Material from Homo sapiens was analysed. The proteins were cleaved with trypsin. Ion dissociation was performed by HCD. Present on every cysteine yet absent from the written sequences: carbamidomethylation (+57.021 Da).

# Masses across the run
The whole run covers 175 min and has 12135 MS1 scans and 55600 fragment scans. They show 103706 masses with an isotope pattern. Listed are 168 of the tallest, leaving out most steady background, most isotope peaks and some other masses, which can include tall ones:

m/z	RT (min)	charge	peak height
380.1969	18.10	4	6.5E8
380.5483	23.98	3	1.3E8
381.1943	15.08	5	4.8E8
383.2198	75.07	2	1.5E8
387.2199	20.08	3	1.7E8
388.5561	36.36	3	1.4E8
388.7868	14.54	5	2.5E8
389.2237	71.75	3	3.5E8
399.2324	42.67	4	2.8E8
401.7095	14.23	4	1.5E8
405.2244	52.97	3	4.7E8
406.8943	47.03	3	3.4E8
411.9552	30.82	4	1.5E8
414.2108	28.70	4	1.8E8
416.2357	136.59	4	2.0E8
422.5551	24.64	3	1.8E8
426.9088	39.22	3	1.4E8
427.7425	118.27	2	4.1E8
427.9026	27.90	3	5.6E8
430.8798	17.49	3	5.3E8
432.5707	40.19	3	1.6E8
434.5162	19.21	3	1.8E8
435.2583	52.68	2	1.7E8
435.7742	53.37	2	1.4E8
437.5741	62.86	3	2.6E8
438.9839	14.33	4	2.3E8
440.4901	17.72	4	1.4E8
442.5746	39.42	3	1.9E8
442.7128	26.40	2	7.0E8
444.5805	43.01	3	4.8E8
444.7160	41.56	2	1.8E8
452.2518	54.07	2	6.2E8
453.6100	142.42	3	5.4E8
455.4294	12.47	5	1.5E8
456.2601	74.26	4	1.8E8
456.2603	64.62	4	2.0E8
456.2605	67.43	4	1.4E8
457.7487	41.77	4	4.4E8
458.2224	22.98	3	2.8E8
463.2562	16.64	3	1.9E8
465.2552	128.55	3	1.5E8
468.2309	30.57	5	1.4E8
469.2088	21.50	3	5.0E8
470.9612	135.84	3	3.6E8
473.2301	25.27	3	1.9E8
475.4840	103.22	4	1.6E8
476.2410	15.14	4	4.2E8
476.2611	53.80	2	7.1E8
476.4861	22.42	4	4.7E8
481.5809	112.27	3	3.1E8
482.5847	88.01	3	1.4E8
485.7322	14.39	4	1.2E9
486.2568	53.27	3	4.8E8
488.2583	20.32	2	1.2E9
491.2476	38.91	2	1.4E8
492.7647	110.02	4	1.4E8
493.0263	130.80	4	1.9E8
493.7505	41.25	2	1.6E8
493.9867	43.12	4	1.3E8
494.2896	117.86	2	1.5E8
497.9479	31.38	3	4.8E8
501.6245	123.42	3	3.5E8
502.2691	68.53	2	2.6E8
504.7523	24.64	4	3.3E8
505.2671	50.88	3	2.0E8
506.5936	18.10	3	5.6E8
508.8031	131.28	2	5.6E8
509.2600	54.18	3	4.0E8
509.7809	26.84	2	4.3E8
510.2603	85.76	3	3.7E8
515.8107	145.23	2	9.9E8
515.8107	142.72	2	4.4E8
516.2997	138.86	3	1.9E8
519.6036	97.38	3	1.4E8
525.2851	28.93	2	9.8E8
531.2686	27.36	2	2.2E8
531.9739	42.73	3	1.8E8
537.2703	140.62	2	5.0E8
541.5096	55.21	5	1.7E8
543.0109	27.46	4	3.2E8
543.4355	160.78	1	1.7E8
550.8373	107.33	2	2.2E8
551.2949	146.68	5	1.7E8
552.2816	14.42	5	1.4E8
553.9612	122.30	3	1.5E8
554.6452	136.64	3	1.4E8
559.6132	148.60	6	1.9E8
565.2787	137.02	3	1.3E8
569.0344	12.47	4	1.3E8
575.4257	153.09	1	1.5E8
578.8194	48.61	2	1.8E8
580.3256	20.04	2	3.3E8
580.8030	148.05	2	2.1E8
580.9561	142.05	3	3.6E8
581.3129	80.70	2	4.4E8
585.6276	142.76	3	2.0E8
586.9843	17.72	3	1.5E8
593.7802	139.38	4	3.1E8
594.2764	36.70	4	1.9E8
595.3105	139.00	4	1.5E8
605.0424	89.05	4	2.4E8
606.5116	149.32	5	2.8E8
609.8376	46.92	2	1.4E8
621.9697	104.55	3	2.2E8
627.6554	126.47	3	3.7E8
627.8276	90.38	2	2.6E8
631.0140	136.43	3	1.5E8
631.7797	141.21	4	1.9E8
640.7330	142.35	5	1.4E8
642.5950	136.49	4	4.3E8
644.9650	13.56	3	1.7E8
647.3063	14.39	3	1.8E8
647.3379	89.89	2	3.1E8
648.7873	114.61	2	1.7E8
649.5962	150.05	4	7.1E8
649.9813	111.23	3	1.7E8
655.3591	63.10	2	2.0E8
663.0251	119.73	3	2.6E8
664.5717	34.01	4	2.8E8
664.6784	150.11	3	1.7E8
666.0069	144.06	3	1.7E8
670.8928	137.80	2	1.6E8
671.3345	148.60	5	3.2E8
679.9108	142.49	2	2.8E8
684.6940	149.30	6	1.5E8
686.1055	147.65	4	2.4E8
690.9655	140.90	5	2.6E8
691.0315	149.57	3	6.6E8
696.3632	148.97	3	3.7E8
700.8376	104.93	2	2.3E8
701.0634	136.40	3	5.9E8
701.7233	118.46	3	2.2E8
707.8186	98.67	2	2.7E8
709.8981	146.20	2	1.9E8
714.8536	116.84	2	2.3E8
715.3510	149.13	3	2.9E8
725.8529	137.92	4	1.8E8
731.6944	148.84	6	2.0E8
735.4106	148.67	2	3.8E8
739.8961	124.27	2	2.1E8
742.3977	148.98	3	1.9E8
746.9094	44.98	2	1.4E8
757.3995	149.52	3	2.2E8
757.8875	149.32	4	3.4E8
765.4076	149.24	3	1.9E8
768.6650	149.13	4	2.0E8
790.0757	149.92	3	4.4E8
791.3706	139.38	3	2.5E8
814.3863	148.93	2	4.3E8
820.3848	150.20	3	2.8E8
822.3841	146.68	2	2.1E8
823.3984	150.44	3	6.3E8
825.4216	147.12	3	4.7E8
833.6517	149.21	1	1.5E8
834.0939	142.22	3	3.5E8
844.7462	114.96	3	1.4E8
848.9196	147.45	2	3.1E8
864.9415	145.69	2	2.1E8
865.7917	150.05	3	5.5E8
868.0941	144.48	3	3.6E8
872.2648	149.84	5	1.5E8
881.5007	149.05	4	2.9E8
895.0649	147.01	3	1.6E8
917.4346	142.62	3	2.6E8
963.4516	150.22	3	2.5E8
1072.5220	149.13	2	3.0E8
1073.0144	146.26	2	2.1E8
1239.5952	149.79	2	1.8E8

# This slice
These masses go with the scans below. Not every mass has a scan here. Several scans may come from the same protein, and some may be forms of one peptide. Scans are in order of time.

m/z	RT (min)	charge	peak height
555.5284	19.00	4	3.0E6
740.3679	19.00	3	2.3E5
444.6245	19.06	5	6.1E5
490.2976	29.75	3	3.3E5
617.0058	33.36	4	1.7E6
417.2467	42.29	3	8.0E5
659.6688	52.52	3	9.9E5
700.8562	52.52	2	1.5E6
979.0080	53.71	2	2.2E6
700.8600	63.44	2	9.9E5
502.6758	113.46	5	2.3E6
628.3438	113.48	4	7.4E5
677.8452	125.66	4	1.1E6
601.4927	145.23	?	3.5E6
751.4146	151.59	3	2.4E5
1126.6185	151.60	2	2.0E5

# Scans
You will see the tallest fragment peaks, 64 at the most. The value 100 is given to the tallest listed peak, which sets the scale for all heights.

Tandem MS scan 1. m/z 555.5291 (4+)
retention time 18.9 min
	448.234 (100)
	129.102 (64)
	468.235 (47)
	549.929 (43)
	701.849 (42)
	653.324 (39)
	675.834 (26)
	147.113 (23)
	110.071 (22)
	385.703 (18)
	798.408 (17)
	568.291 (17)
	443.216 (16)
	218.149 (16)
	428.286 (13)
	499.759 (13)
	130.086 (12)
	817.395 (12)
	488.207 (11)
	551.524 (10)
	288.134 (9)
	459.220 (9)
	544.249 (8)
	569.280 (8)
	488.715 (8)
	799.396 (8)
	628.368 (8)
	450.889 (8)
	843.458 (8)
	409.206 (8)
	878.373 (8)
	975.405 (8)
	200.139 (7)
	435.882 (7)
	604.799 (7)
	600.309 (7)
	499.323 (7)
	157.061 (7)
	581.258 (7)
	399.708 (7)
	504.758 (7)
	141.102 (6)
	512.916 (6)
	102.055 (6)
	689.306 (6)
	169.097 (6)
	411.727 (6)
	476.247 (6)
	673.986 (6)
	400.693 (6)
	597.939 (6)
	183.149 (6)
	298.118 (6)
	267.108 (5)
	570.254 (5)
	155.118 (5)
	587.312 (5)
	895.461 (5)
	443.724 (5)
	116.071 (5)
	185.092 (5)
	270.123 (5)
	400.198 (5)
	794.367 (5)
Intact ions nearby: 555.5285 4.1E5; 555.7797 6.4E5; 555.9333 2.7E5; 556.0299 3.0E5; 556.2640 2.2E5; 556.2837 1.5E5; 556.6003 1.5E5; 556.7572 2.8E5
Candidate: KASGDKETPPAEGEGHEAPIAK
Est. probability: 99%
Could also be: nothing close
From: SH3 and PX domain-containing protein 2A (SH3PXD2A, Q5TCZ1)
Explained peaks:
129.102	y1-H2O+
468.235	y14+++
701.849	y14++
653.324	y13++
147.113	y1+
110.071	imm(H)
218.149	y2+
428.286	y4+
130.086	y1-NH3+
817.395	b8+
459.220	b5+
569.280	y11++
799.396	b8-H2O+
628.368	y6+
409.206	b8++
200.139	b2+
435.882	y13+++
604.799	y12++
499.323	y5+
581.258	internal PPAEGE
504.758	y10++
141.102	internal PA-CO
102.055	imm(E)
169.097	internal PA
411.727	y8++
476.247	y9++
673.986	y20+++
400.693	b8-NH3++
597.939	b18+++
267.108	internal HE
587.312	b6+
400.198	b8-H2O++

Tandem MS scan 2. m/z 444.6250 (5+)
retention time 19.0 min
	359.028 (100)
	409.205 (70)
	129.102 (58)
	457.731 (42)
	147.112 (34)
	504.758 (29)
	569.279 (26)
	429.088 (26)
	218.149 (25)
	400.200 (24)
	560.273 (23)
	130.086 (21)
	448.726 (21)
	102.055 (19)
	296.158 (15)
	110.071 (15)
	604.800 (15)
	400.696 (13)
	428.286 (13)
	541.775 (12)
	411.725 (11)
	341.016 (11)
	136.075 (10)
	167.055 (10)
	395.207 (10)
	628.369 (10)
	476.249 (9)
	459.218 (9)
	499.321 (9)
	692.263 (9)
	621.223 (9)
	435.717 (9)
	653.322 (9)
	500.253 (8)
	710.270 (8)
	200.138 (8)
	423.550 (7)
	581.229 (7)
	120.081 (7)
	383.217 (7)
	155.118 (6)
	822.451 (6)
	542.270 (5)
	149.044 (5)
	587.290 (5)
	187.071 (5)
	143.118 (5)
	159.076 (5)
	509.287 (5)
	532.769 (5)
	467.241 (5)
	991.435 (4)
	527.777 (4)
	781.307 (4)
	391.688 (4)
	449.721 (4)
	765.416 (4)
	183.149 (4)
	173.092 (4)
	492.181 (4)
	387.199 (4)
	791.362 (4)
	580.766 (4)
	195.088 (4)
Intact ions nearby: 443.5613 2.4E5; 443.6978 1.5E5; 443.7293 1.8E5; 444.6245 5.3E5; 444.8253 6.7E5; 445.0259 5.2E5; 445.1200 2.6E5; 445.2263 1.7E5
Same neutral mass as scan 1, at another charge and at about the same time. Recurring here: that scan's y5+, y6+, y8++, y9++, y10++, y11++, y12++ and y13++.
Candidate: KASGDKETPPAEGEGHEAPIAK
Est. probability: 99%
Could also be: nothing close
From: SH3 and PX domain-containing protein 2A (SH3PXD2A, Q5TCZ1)
Explained peaks:
409.205	b8++
129.102	y1-H2O+
457.731	b9++
147.112	y1+
504.758	y10++
569.279	y11++
218.149	y2+
400.200	b8-H2O++
560.273	y11-H2O++
130.086	y1-NH3+
448.726	b9-H2O++
102.055	imm(E)
296.158	internal TPP
110.071	imm(H)
604.800	y12++
400.696	b8-NH3++
428.286	y4+
541.775	b11++
411.725	y8++
628.369	y6+
476.249	y9++
459.218	b5+
499.321	y5+
653.322	y13++
200.138	b2+
383.217	y7++
822.451	y8+
187.071	internal EG
159.076	internal AS
532.769	b11-H2O++
467.241	y9-H2O++
765.416	y7+
195.088	internal GH

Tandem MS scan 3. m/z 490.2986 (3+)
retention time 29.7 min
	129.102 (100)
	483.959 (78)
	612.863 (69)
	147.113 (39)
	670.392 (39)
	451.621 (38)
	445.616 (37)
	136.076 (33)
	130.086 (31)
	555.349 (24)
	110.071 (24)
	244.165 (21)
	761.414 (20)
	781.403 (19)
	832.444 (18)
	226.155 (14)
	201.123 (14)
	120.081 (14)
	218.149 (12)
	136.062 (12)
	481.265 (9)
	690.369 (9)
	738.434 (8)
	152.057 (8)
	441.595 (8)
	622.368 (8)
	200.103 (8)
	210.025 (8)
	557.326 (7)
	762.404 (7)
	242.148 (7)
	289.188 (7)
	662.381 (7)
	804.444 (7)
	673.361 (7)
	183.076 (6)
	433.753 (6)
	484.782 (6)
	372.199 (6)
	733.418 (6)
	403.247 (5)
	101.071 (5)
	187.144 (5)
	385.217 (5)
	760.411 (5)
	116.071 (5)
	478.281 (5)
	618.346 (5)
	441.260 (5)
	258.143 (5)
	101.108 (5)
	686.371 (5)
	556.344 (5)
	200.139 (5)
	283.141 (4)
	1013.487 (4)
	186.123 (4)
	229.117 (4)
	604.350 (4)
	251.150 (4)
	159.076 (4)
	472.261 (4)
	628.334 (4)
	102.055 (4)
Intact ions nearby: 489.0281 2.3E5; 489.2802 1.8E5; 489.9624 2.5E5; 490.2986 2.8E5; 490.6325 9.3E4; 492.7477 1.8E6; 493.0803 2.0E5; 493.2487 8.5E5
Candidate: DLRLVTNRAGKPK with an M+1 precursor
Est. probability: 75%
Could also be: another sequence or form 25%
From: Spliceosome associated factor 3, U4/U6 recycling protein (SART3, Q15020), if the peptide is right
Explained peaks:
129.102	y1-H2O+
483.959	p-H2O+++
612.863	b11++
147.113	y1+
451.621	y12+++
130.086	y1-NH3+
244.165	y2+
226.155	y2-H2O+
201.123	a2+
242.148	y5-NH3++
484.782	b8++
372.199	internal TNR
385.217	b3+
101.108	imm(K)
229.117	b2+
604.350	b11-NH3++

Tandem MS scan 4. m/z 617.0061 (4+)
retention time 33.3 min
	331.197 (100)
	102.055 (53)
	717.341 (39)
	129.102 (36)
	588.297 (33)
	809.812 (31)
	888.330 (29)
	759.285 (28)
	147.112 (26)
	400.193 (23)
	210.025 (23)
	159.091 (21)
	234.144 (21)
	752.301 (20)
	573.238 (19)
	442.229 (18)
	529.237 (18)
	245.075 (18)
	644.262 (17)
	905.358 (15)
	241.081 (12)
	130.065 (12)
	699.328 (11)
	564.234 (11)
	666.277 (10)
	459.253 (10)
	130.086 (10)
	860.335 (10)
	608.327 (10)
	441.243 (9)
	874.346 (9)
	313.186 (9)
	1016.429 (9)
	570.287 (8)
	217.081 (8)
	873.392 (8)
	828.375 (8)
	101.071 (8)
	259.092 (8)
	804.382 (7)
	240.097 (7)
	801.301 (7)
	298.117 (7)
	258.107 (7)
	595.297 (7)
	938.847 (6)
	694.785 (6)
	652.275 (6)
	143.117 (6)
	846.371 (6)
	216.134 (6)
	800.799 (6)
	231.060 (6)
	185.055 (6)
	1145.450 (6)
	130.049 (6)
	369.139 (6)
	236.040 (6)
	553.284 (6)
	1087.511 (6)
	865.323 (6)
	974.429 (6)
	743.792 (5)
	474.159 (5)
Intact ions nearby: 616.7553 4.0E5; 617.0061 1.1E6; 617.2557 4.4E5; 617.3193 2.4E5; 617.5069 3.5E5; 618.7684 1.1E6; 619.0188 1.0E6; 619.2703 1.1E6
Candidate: RGADEDDEKEWGDDEEEQPSK with an M+1 precursor
Est. probability: 99%
Could also be: nothing close
From: Spliceosome associated factor 3, U4/U6 recycling protein (SART3, Q15020)
Explained peaks:
331.197	y3+
102.055	imm(E)
717.341	y6+
129.102	y1-H2O+
588.297	y5+
809.812	b14++
888.330	b8+
759.285	b7+
147.112	y1+
400.193	b4+
159.091	imm(W)
234.144	y2+
752.301	b13++
573.238	b10++
442.229	y4-NH3+
529.237	b5+
245.075	internal DE
644.262	b6+
241.081	internal EE-H2O
699.328	y6-H2O+
564.234	b10-H2O++
666.277	b11++
459.253	y4+
130.086	y1-NH3+
860.335	a8+
441.243	y4-H2O+
874.346	b15++
313.186	y3-H2O+
1016.429	b9+
570.287	y5-H2O+
217.081	internal DE-CO
828.375	y7-H2O+
101.071	imm(Q)
259.092	internal EE
240.097	internal EQ-H2O
801.301	b14-NH3++
258.107	internal EQ
938.847	b16++
694.785	b12++
846.371	y7+
216.134	y2-H2O+
800.799	b14-H2O++
231.060	internal DD
865.323	b15-H2O++
743.792	b13-NH3++
474.159	internal WGDD

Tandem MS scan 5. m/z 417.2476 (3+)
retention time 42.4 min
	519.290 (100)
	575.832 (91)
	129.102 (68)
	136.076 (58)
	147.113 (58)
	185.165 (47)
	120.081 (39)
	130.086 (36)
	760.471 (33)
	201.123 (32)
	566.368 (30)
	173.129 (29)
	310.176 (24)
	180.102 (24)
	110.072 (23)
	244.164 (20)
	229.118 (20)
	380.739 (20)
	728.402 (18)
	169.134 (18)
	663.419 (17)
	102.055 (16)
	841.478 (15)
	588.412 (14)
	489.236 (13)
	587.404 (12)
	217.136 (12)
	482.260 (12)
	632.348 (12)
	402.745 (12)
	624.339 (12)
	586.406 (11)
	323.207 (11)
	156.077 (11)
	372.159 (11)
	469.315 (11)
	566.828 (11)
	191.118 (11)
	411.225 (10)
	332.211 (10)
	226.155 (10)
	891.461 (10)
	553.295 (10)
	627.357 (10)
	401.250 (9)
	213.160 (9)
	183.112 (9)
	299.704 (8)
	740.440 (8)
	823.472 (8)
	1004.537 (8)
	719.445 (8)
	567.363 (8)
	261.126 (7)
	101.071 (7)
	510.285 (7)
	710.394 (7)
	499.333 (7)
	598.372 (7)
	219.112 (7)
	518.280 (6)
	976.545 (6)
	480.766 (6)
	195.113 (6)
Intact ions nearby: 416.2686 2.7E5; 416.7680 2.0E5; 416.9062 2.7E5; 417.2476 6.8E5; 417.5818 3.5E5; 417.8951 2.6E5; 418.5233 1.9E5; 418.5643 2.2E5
Candidate: VLSRAVAAATYK
Est. probability: 99%
Could also be: nothing close
From: Spliceosome associated factor 3, U4/U6 recycling protein (SART3, Q15020)
Explained peaks:
519.290	y10++
575.832	y11++
129.102	y1-H2O+
136.076	imm(Y)
147.113	y1+
185.165	a2+
130.086	y1-NH3+
310.176	y2+
482.260	y4+
624.339	y6+
566.828	y11-H2O++
411.225	y3+
553.295	y5+
213.160	b2+
510.285	y10-H2O++
Probably co-isolated: VEIM(+15.99)PPPPKPK, 3+, precursor 416.91. Ions: b2+ 229.118, y2+ 244.164, y4+ 469.315, b4+ 489.236, y5+ 566.368, y6+ 663.419, y7+ 760.471

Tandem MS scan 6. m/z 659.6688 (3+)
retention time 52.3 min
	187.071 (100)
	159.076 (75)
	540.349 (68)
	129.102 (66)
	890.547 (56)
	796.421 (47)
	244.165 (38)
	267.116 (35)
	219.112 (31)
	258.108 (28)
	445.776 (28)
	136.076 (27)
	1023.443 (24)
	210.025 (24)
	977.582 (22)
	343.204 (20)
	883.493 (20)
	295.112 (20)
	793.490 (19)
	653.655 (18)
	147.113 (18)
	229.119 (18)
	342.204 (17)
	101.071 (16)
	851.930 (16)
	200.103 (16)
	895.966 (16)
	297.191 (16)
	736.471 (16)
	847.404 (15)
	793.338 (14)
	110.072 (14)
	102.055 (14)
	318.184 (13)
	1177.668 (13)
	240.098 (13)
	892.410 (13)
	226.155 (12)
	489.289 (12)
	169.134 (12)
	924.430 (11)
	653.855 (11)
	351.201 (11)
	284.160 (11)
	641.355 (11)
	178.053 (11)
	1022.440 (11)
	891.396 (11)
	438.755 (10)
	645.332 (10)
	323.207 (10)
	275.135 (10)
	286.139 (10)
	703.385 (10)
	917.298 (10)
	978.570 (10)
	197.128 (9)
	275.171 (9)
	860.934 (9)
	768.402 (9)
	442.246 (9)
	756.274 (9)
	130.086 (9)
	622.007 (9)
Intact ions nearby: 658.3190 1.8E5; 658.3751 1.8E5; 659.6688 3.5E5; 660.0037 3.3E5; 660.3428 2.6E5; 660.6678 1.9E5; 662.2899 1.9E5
Candidate: DAAQGEVEAESPGPVPAKPK
Est. probability: 99%
Could also be: nothing close
From: Isoform 2 of Dedicator of cytokinesis protein 9 (DOCK9, Q9BZ29-5) (or a close relative)
Explained peaks:
187.071	b2+
159.076	a2+
540.349	y5+
129.102	y1-H2O+
890.547	y9+
796.421	y16++
244.165	y2+
258.108	b3+
445.776	y9++
977.582	y10+
793.490	y8+
147.113	y1+
229.119	internal EV
101.071	imm(Q)
851.930	y17-NH3++
200.103	internal AQ
895.966	y18++
297.191	internal PAK
736.471	y7+
102.055	imm(E)
1177.668	y12+
240.098	b3-H2O+
226.155	y2-H2O+
489.289	y10++
169.134	internal PV-CO
653.855	y13++
351.201	internal PGPV
286.139	internal GEV
703.385	y14++
197.128	internal PV
130.086	y1-NH3+

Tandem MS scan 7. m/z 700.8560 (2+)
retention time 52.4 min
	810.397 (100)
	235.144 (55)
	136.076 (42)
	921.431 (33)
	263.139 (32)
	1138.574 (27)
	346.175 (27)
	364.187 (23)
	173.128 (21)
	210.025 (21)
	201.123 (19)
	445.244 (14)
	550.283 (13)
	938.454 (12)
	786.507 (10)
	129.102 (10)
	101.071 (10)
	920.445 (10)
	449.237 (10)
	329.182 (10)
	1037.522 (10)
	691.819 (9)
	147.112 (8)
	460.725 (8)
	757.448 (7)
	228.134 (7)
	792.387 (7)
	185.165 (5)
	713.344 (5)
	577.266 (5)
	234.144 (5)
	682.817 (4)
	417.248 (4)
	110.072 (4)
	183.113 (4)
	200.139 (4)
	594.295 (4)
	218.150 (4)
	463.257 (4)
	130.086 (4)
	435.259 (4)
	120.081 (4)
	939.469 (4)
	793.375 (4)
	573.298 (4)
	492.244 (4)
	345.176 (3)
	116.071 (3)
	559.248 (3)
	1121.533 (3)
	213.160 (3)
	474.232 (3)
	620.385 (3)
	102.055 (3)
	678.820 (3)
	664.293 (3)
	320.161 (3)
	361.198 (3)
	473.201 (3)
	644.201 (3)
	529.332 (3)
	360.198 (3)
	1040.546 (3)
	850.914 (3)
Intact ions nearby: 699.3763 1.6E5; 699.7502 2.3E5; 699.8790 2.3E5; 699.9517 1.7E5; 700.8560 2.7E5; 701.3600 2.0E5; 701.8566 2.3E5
Candidate: YVTVQPYTSQSK
Est. probability: 99%
Could also be: nothing close
From: SH3 and PX domain-containing protein 2A (SH3PXD2A, Q5TCZ1)
Explained peaks:
810.397	y7+
235.144	a2+
136.076	imm(Y)
921.431	y8-NH3+
263.139	b2+
1138.574	y10+
346.175	b3-H2O+
364.187	b3+
173.128	internal VT-CO
201.123	internal VT
445.244	b4-H2O+
550.283	y5+
938.454	y8+
129.102	y1-H2O+
101.071	imm(Q)
920.445	y8-H2O+
449.237	y4+
329.182	internal TVQ
1037.522	y9+
147.112	y1+
460.725	y8-H2O++
228.134	internal VQ
792.387	y7-H2O+
713.344	y6+
234.144	y2+
183.113	internal VT-H2O
200.139	internal VQ-CO
463.257	b4+
130.086	y1-NH3+
435.259	a4+
793.375	y7-NH3+
573.298	b5-H2O+
345.176	y3-NH3+
1121.533	y10-NH3+
664.293	internal PYTSQS

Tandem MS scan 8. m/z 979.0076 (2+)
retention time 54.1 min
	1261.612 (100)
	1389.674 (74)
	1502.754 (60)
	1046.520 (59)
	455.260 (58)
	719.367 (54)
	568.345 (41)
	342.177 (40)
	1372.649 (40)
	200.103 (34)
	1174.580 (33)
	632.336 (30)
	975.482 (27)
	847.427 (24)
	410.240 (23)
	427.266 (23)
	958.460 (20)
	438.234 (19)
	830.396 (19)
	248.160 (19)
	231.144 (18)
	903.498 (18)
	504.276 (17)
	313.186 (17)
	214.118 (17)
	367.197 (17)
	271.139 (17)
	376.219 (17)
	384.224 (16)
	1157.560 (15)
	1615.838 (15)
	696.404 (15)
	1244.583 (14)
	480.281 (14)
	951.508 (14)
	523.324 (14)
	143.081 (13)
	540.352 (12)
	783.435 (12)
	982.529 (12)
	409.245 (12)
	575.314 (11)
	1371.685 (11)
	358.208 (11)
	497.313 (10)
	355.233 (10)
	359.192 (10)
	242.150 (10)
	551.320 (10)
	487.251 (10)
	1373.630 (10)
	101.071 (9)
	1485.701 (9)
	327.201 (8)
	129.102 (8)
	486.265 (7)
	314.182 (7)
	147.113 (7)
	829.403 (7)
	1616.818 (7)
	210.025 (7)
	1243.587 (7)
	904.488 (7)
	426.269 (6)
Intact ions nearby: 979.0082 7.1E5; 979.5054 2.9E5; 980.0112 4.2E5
Candidate: AAAQLLQSQAQQSGAQQTK
Est. probability: 99%
Could also be: nothing close
From: Septin-11 (SEPTIN11, Q9NVA2)
Explained peaks:
1261.612	y12+
1389.674	y13+
1502.754	y14+
1046.520	y10+
455.260	b5+
719.367	y7+
568.345	b6+
342.177	b4+
1372.649	y13-NH3+
200.103	internal AQ
1174.580	y11+
632.336	y6+
975.482	y9+
847.427	y8+
427.266	a5+
958.460	y9-NH3+
438.234	b5-NH3+
830.396	y8-NH3+
248.160	y2+
504.276	y4+
313.186	internal AQL
214.118	b3+
271.139	internal AAQ
376.219	y3+
384.224	internal AAQL
1157.560	y11-NH3+
1615.838	y15+
696.404	b7+
1244.583	y12-NH3+
143.081	b2+
540.352	a6+
783.435	b8+
982.529	b10+
575.314	y5+
358.208	y3-H2O+
355.233	internal QLL
359.192	y3-NH3+
242.150	internal QL
551.320	b6-NH3+
487.251	y4-NH3+
101.071	imm(Q)
129.102	y1-H2O+
486.265	y4-H2O+
314.182	a4+
147.113	y1+
426.269	internal AQLL

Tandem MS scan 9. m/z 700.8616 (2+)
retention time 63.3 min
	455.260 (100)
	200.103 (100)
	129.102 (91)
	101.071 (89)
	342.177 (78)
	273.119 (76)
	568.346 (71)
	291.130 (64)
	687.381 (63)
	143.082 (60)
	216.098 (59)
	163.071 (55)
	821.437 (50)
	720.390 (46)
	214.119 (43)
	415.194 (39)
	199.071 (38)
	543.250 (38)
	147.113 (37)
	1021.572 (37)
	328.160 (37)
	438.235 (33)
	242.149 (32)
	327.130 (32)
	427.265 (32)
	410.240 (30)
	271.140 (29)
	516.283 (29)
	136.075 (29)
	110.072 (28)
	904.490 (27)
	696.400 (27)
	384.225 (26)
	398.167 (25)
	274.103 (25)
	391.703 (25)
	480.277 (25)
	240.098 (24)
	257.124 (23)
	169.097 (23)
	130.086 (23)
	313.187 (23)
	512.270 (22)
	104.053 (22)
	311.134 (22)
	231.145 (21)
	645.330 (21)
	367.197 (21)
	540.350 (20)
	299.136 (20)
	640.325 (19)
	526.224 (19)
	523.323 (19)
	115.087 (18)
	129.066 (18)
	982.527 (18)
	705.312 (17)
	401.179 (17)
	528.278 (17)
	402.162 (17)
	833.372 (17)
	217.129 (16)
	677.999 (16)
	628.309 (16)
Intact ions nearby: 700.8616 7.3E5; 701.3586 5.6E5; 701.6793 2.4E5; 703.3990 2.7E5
Compared with scan 8, the neutral mass is about 556.29 Da lighter. The peaks in common include that scan's b2+, b3+, b4+, b5+, b6+, b7+ and b10+. Shifted by that mass: scan 8's y7+ to 163.071 (y2+ here), y8+ to 291.130 (y3+ here), y12+ to 705.312 (y7+ here), y13+ to 833.372 (y8+ here).
Candidate: AAAQLLQSQAQQSG
Est. probability: 99%
Could also be: nothing close
From: Septin-11 (SEPTIN11, Q9NVA2)
Explained peaks:
455.260	b5+
101.071	imm(Q)
342.177	b4+
273.119	y3-H2O+
568.346	b6+
291.130	y3+
143.082	b2+
163.071	y2+
214.119	b3+
415.194	internal QSQA
328.160	internal QAQ
438.235	b5-NH3+
427.265	a5+
271.140	internal AAQ
696.400	b7+
384.225	internal AAQL
274.103	y3-NH3+
313.187	internal AQL
540.350	a6+
115.087	a2+
982.527	b10+
705.312	y7+
401.179	y4-H2O+
402.162	y4-NH3+
833.372	y8+

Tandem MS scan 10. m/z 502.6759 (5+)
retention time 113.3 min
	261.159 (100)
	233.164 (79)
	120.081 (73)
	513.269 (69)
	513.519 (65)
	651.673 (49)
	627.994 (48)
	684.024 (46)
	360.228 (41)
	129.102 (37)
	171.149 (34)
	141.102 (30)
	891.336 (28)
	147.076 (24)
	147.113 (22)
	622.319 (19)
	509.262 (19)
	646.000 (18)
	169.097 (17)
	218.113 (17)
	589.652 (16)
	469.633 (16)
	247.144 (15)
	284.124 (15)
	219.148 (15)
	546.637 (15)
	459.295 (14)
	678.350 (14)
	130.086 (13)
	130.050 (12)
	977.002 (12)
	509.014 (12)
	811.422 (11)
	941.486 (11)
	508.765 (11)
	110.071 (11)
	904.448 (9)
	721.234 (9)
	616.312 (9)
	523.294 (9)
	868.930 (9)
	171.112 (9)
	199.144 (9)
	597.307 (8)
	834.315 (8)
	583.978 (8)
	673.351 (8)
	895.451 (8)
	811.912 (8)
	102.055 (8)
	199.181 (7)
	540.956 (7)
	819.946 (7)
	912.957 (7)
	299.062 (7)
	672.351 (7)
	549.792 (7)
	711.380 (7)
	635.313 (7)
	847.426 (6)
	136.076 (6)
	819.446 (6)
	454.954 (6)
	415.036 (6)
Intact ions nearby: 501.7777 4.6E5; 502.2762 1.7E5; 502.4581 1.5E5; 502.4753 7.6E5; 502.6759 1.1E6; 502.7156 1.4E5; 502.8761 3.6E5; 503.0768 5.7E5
Candidate: LFVVPADEAQARIPYARVNHNK with an M+1 precursor
Est. probability: 90%
Could also be: nothing close
From: 5'-3' exonuclease PLD3 (PLD3, Q8IV08)
Explained peaks:
261.159	b2+
233.164	a2+
120.081	imm(F)
651.673	y17+++
627.994	y16+++
684.024	y18+++
360.228	b3+
129.102	y1-H2O+
171.149	internal VV-CO
141.102	internal PA-CO
147.113	y1+
169.097	internal PA
589.652	y15+++
247.144	internal FV
284.124	internal PAD
219.148	internal FV-CO
546.637	y14+++
459.295	b4+
130.086	y1-NH3+
977.002	y17++
941.486	y16++
110.071	imm(H)
199.144	internal VV
102.055	imm(E)
819.946	y14++ 13C
549.792	y9++
136.076	imm(Y)
819.446	y14++

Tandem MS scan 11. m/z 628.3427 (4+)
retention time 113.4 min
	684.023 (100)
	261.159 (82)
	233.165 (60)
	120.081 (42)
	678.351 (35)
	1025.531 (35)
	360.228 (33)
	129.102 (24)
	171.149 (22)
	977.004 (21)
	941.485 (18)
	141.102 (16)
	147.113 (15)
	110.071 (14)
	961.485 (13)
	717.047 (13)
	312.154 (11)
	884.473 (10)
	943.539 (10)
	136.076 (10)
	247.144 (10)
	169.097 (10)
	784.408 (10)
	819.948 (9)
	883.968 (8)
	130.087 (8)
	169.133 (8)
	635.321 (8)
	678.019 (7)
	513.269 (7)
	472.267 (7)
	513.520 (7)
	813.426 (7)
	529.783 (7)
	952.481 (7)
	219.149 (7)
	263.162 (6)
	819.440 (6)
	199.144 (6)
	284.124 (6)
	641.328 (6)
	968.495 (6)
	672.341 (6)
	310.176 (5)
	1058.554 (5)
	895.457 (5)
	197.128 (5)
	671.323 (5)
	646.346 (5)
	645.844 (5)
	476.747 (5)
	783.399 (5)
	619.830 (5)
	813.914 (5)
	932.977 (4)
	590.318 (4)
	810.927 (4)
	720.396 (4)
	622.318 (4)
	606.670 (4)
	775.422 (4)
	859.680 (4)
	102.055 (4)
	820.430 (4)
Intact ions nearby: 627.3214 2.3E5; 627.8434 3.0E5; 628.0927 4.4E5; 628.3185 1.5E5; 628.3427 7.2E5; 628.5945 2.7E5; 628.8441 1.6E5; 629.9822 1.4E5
Candidate: LFVVPADEAQARIPYARVNHNK with an M+2 precursor
Est. probability: 85%
Could also be: another sequence or form 15%
From: 5'-3' exonuclease PLD3 (PLD3, Q8IV08)
Explained peaks:
684.023	y18+++
261.159	b2+
233.165	a2+
120.081	imm(F)
1025.531	y18++
360.228	b3+
129.102	y1-H2O+
171.149	internal VV-CO
977.004	y17++
941.485	y16++
141.102	internal PA-CO
147.113	y1+
110.071	imm(H)
717.047	y19+++
884.473	y15++ 13C
136.076	imm(Y)
247.144	internal FV
169.097	internal PA
883.968	y15++
130.087	y1-NH3+
169.133	internal VP-CO
219.149	internal FV-CO
199.144	internal VV
284.124	internal PAD
968.495	y17-NH3++
197.128	internal VP
932.977	y16-NH3++
775.422	y13-NH3++
102.055	imm(E)

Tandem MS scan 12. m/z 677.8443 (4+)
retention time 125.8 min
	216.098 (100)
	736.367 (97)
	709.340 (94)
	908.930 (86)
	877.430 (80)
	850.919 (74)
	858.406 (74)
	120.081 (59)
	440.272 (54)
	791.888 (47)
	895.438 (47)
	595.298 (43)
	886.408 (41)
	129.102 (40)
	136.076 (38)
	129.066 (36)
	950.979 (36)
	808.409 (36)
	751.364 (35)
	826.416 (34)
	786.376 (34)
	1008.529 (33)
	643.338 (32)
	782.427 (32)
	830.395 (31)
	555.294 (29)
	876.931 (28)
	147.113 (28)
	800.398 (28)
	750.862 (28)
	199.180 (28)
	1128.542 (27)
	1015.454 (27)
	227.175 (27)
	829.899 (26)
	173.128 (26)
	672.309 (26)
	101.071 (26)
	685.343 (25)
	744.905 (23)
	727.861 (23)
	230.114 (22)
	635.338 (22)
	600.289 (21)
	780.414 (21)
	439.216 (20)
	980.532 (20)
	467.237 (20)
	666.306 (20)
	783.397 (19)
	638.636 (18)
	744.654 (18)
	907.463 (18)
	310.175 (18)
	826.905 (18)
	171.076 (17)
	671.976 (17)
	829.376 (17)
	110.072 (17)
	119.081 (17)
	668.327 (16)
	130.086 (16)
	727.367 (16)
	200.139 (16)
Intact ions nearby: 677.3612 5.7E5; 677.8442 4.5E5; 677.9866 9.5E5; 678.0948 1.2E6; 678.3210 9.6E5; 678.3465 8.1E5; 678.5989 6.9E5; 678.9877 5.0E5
Candidate: RFYQNVSITQGEGGFEINLDHRK
Est. probability: 99%
Could also be: nothing close
From: ATP synthase mitochondrial F1 complex assembly factor 2 (ATPAF2, Q8N5M1)
Explained peaks:
736.367	y13++
709.340	b5+
877.430	b7-H2O+
850.919	y15++
120.081	imm(F)
440.272	y3+
791.888	y14-NH3++
895.438	b7+
595.298	b4+
129.102	y1-H2O+
136.076	imm(Y)
950.979	y17++
808.409	b6+
1008.529	b8+
643.338	y11++
782.427	y6+
555.294	y4+
147.113	y1+
800.398	y14++
101.071	imm(Q)
727.861	y13-NH3++
230.114	internal TQ
780.414	a6+
439.216	b7-H2O++
980.532	a8+
467.237	b3+
907.463	y16++
110.072	imm(H)
130.086	y1-NH3+
727.367	y13-H2O++

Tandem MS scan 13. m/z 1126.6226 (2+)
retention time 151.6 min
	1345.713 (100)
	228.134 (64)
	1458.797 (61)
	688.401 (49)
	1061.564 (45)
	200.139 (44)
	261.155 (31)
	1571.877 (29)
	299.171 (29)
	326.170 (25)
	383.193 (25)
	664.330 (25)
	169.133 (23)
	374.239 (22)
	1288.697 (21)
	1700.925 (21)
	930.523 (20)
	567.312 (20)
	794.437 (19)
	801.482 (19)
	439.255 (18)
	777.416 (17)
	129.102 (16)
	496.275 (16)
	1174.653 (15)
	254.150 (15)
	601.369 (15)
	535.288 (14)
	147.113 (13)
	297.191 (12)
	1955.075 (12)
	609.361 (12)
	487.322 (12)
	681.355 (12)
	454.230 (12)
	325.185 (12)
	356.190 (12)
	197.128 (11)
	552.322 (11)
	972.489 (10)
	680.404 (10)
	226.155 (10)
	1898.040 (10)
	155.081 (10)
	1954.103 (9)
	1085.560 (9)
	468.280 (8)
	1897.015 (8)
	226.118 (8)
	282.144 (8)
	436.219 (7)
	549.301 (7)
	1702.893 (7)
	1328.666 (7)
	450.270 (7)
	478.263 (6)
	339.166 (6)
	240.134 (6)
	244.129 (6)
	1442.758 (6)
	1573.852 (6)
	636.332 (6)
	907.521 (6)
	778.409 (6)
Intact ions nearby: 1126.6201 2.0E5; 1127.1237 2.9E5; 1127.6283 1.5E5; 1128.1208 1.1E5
Candidate: NLAGPVEIIGNIMEISNLLNK
Est. probability: 99%
Could also be: nothing close
From: SH3 and PX domain-containing protein 2A (SH3PXD2A, Q5TCZ1)
Explained peaks:
1345.713	y12+
228.134	b2+
1458.797	y13+
688.401	y6+
1061.564	y9+
200.139	a2+
261.155	y2+
1571.877	y14+
299.171	b3+
326.170	internal PVE
383.193	internal GPVE
664.330	b7-NH3+
169.133	internal PV-CO
374.239	y3+
1288.697	y11+
1700.925	y15+
930.523	y8+
794.437	b8+
801.482	y7+
439.255	internal PVEI
777.416	b8-NH3+
129.102	y1-H2O+
1174.653	y10+
254.150	internal GPV
601.369	y5+
535.288	b6-NH3+
147.113	y1+
609.361	internal PVEIIG
487.322	y4+
681.355	b7+
325.185	internal AGPV
356.190	b4+
197.128	internal PV
155.081	internal GP
226.118	internal AGP
282.144	b3-NH3+
436.219	b5-NH3+
339.166	b4-NH3+
244.129	y2-NH3+
636.332	y11-NH3++
907.521	b9+

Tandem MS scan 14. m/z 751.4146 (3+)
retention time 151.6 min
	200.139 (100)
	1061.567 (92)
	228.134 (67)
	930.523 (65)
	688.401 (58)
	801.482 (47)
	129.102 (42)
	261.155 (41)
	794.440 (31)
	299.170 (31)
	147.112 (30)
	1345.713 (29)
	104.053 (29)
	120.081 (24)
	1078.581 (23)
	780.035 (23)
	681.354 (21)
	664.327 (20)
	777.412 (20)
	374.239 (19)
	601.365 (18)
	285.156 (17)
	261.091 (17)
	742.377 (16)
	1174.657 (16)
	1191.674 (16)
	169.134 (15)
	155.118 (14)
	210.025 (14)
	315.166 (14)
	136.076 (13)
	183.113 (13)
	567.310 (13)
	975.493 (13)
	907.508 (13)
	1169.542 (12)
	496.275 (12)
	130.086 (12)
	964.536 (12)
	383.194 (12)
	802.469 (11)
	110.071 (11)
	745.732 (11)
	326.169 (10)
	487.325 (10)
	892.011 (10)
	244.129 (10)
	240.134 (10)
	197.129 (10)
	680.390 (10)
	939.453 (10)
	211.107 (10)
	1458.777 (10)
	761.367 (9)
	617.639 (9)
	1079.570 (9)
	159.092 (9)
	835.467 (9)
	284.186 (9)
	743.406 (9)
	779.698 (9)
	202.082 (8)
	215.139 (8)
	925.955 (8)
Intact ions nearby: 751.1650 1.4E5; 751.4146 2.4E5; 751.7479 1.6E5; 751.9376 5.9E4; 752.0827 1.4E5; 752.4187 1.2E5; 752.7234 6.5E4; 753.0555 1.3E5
The same neutral mass as scan 13, at another charge and at about the same time. The peaks in common include that scan's y4+, y5+, y6+, y7+, y8+, y9+, y10+ and y12+.
Candidate: NLAGPVEIIGNIMEISNLLNK
Est. probability: 99%
Could also be: nothing close
From: SH3 and PX domain-containing protein 2A (SH3PXD2A, Q5TCZ1)
Explained peaks:
200.139	a2+
1061.567	y9+
228.134	b2+
930.523	y8+
688.401	y6+
801.482	y7+
129.102	y1-H2O+
261.155	y2+
794.440	b8+
299.170	b3+
147.112	y1+
1345.713	y12+
104.053	imm(M)
1078.581	b11+
681.354	b7+
664.327	b7-NH3+
777.412	b8-NH3+
374.239	y3+
601.365	y5+
285.156	internal IGN
261.091	internal ME
1174.657	y10+
1191.674	b12+
169.134	internal PV-CO
315.166	internal ISN
130.086	y1-NH3+
964.536	b10+
383.194	internal GPVE
745.732	p-NH3+++
326.169	internal PVE
487.325	y4+
244.129	y2-NH3+
197.129	internal PV
211.107	b2-NH3+
202.082	internal SN

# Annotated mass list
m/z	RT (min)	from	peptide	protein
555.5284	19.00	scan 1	KASGDKETPPAEGEGHEAPIAK	SH3PXD2A
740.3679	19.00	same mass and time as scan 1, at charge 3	KASGDKETPPAEGEGHEAPIAK	SH3PXD2A
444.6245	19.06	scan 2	KASGDKETPPAEGEGHEAPIAK	SH3PXD2A
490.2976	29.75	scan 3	DLRLVTNRAGKPK with an M+1 precursor (uncertain)	SART3, if the peptide is right
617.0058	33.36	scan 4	RGADEDDEKEWGDDEEEQPSK with an M+1 precursor	SART3
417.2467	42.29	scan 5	VLSRAVAAATYK	SART3
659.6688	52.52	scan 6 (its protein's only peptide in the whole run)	DAAQGEVEAESPGPVPAKPK	DOCK9 (or a close relative) (rests on one peptide)
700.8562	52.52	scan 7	YVTVQPYTSQSK	SH3PXD2A
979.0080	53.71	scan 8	AAAQLLQSQAQQSGAQQTK	SEPTIN11
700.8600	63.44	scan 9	AAAQLLQSQAQQSG	SEPTIN11
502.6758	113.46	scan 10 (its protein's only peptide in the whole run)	LFVVPADEAQARIPYARVNHNK with an M+1 precursor	PLD3 (rests on one peptide)
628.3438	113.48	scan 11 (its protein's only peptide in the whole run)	LFVVPADEAQARIPYARVNHNK with an M+2 precursor	PLD3 (rests on one peptide)
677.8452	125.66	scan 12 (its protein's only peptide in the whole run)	RFYQNVSITQGEGGFEINLDHRK	ATPAF2 (rests on one peptide)
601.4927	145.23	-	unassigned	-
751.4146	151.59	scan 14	NLAGPVEIIGNIMEISNLLNK	SH3PXD2A
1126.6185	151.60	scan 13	NLAGPVEIIGNIMEISNLLNK	SH3PXD2A

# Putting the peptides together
- Scans 1, 2, 7, 13 and 14: 3 peptides of SH3 and PX domain-containing protein 2A (SH3PXD2A, Q5TCZ1). These scans cover residues 271-282 and 333-375 of its 1133 residues.
- Scans 4 and 5: 2 peptides of Spliceosome associated factor 3, U4/U6 recycling protein (SART3, Q15020). These scans cover residues 38-49 and 623-643 of its 963 residues. Scan 3 may belong here too.
- Scans 8 and 9: 2 peptides of Septin-11 (SEPTIN11, Q9NVA2). These scans cover residues 400-418 of its 429 residues.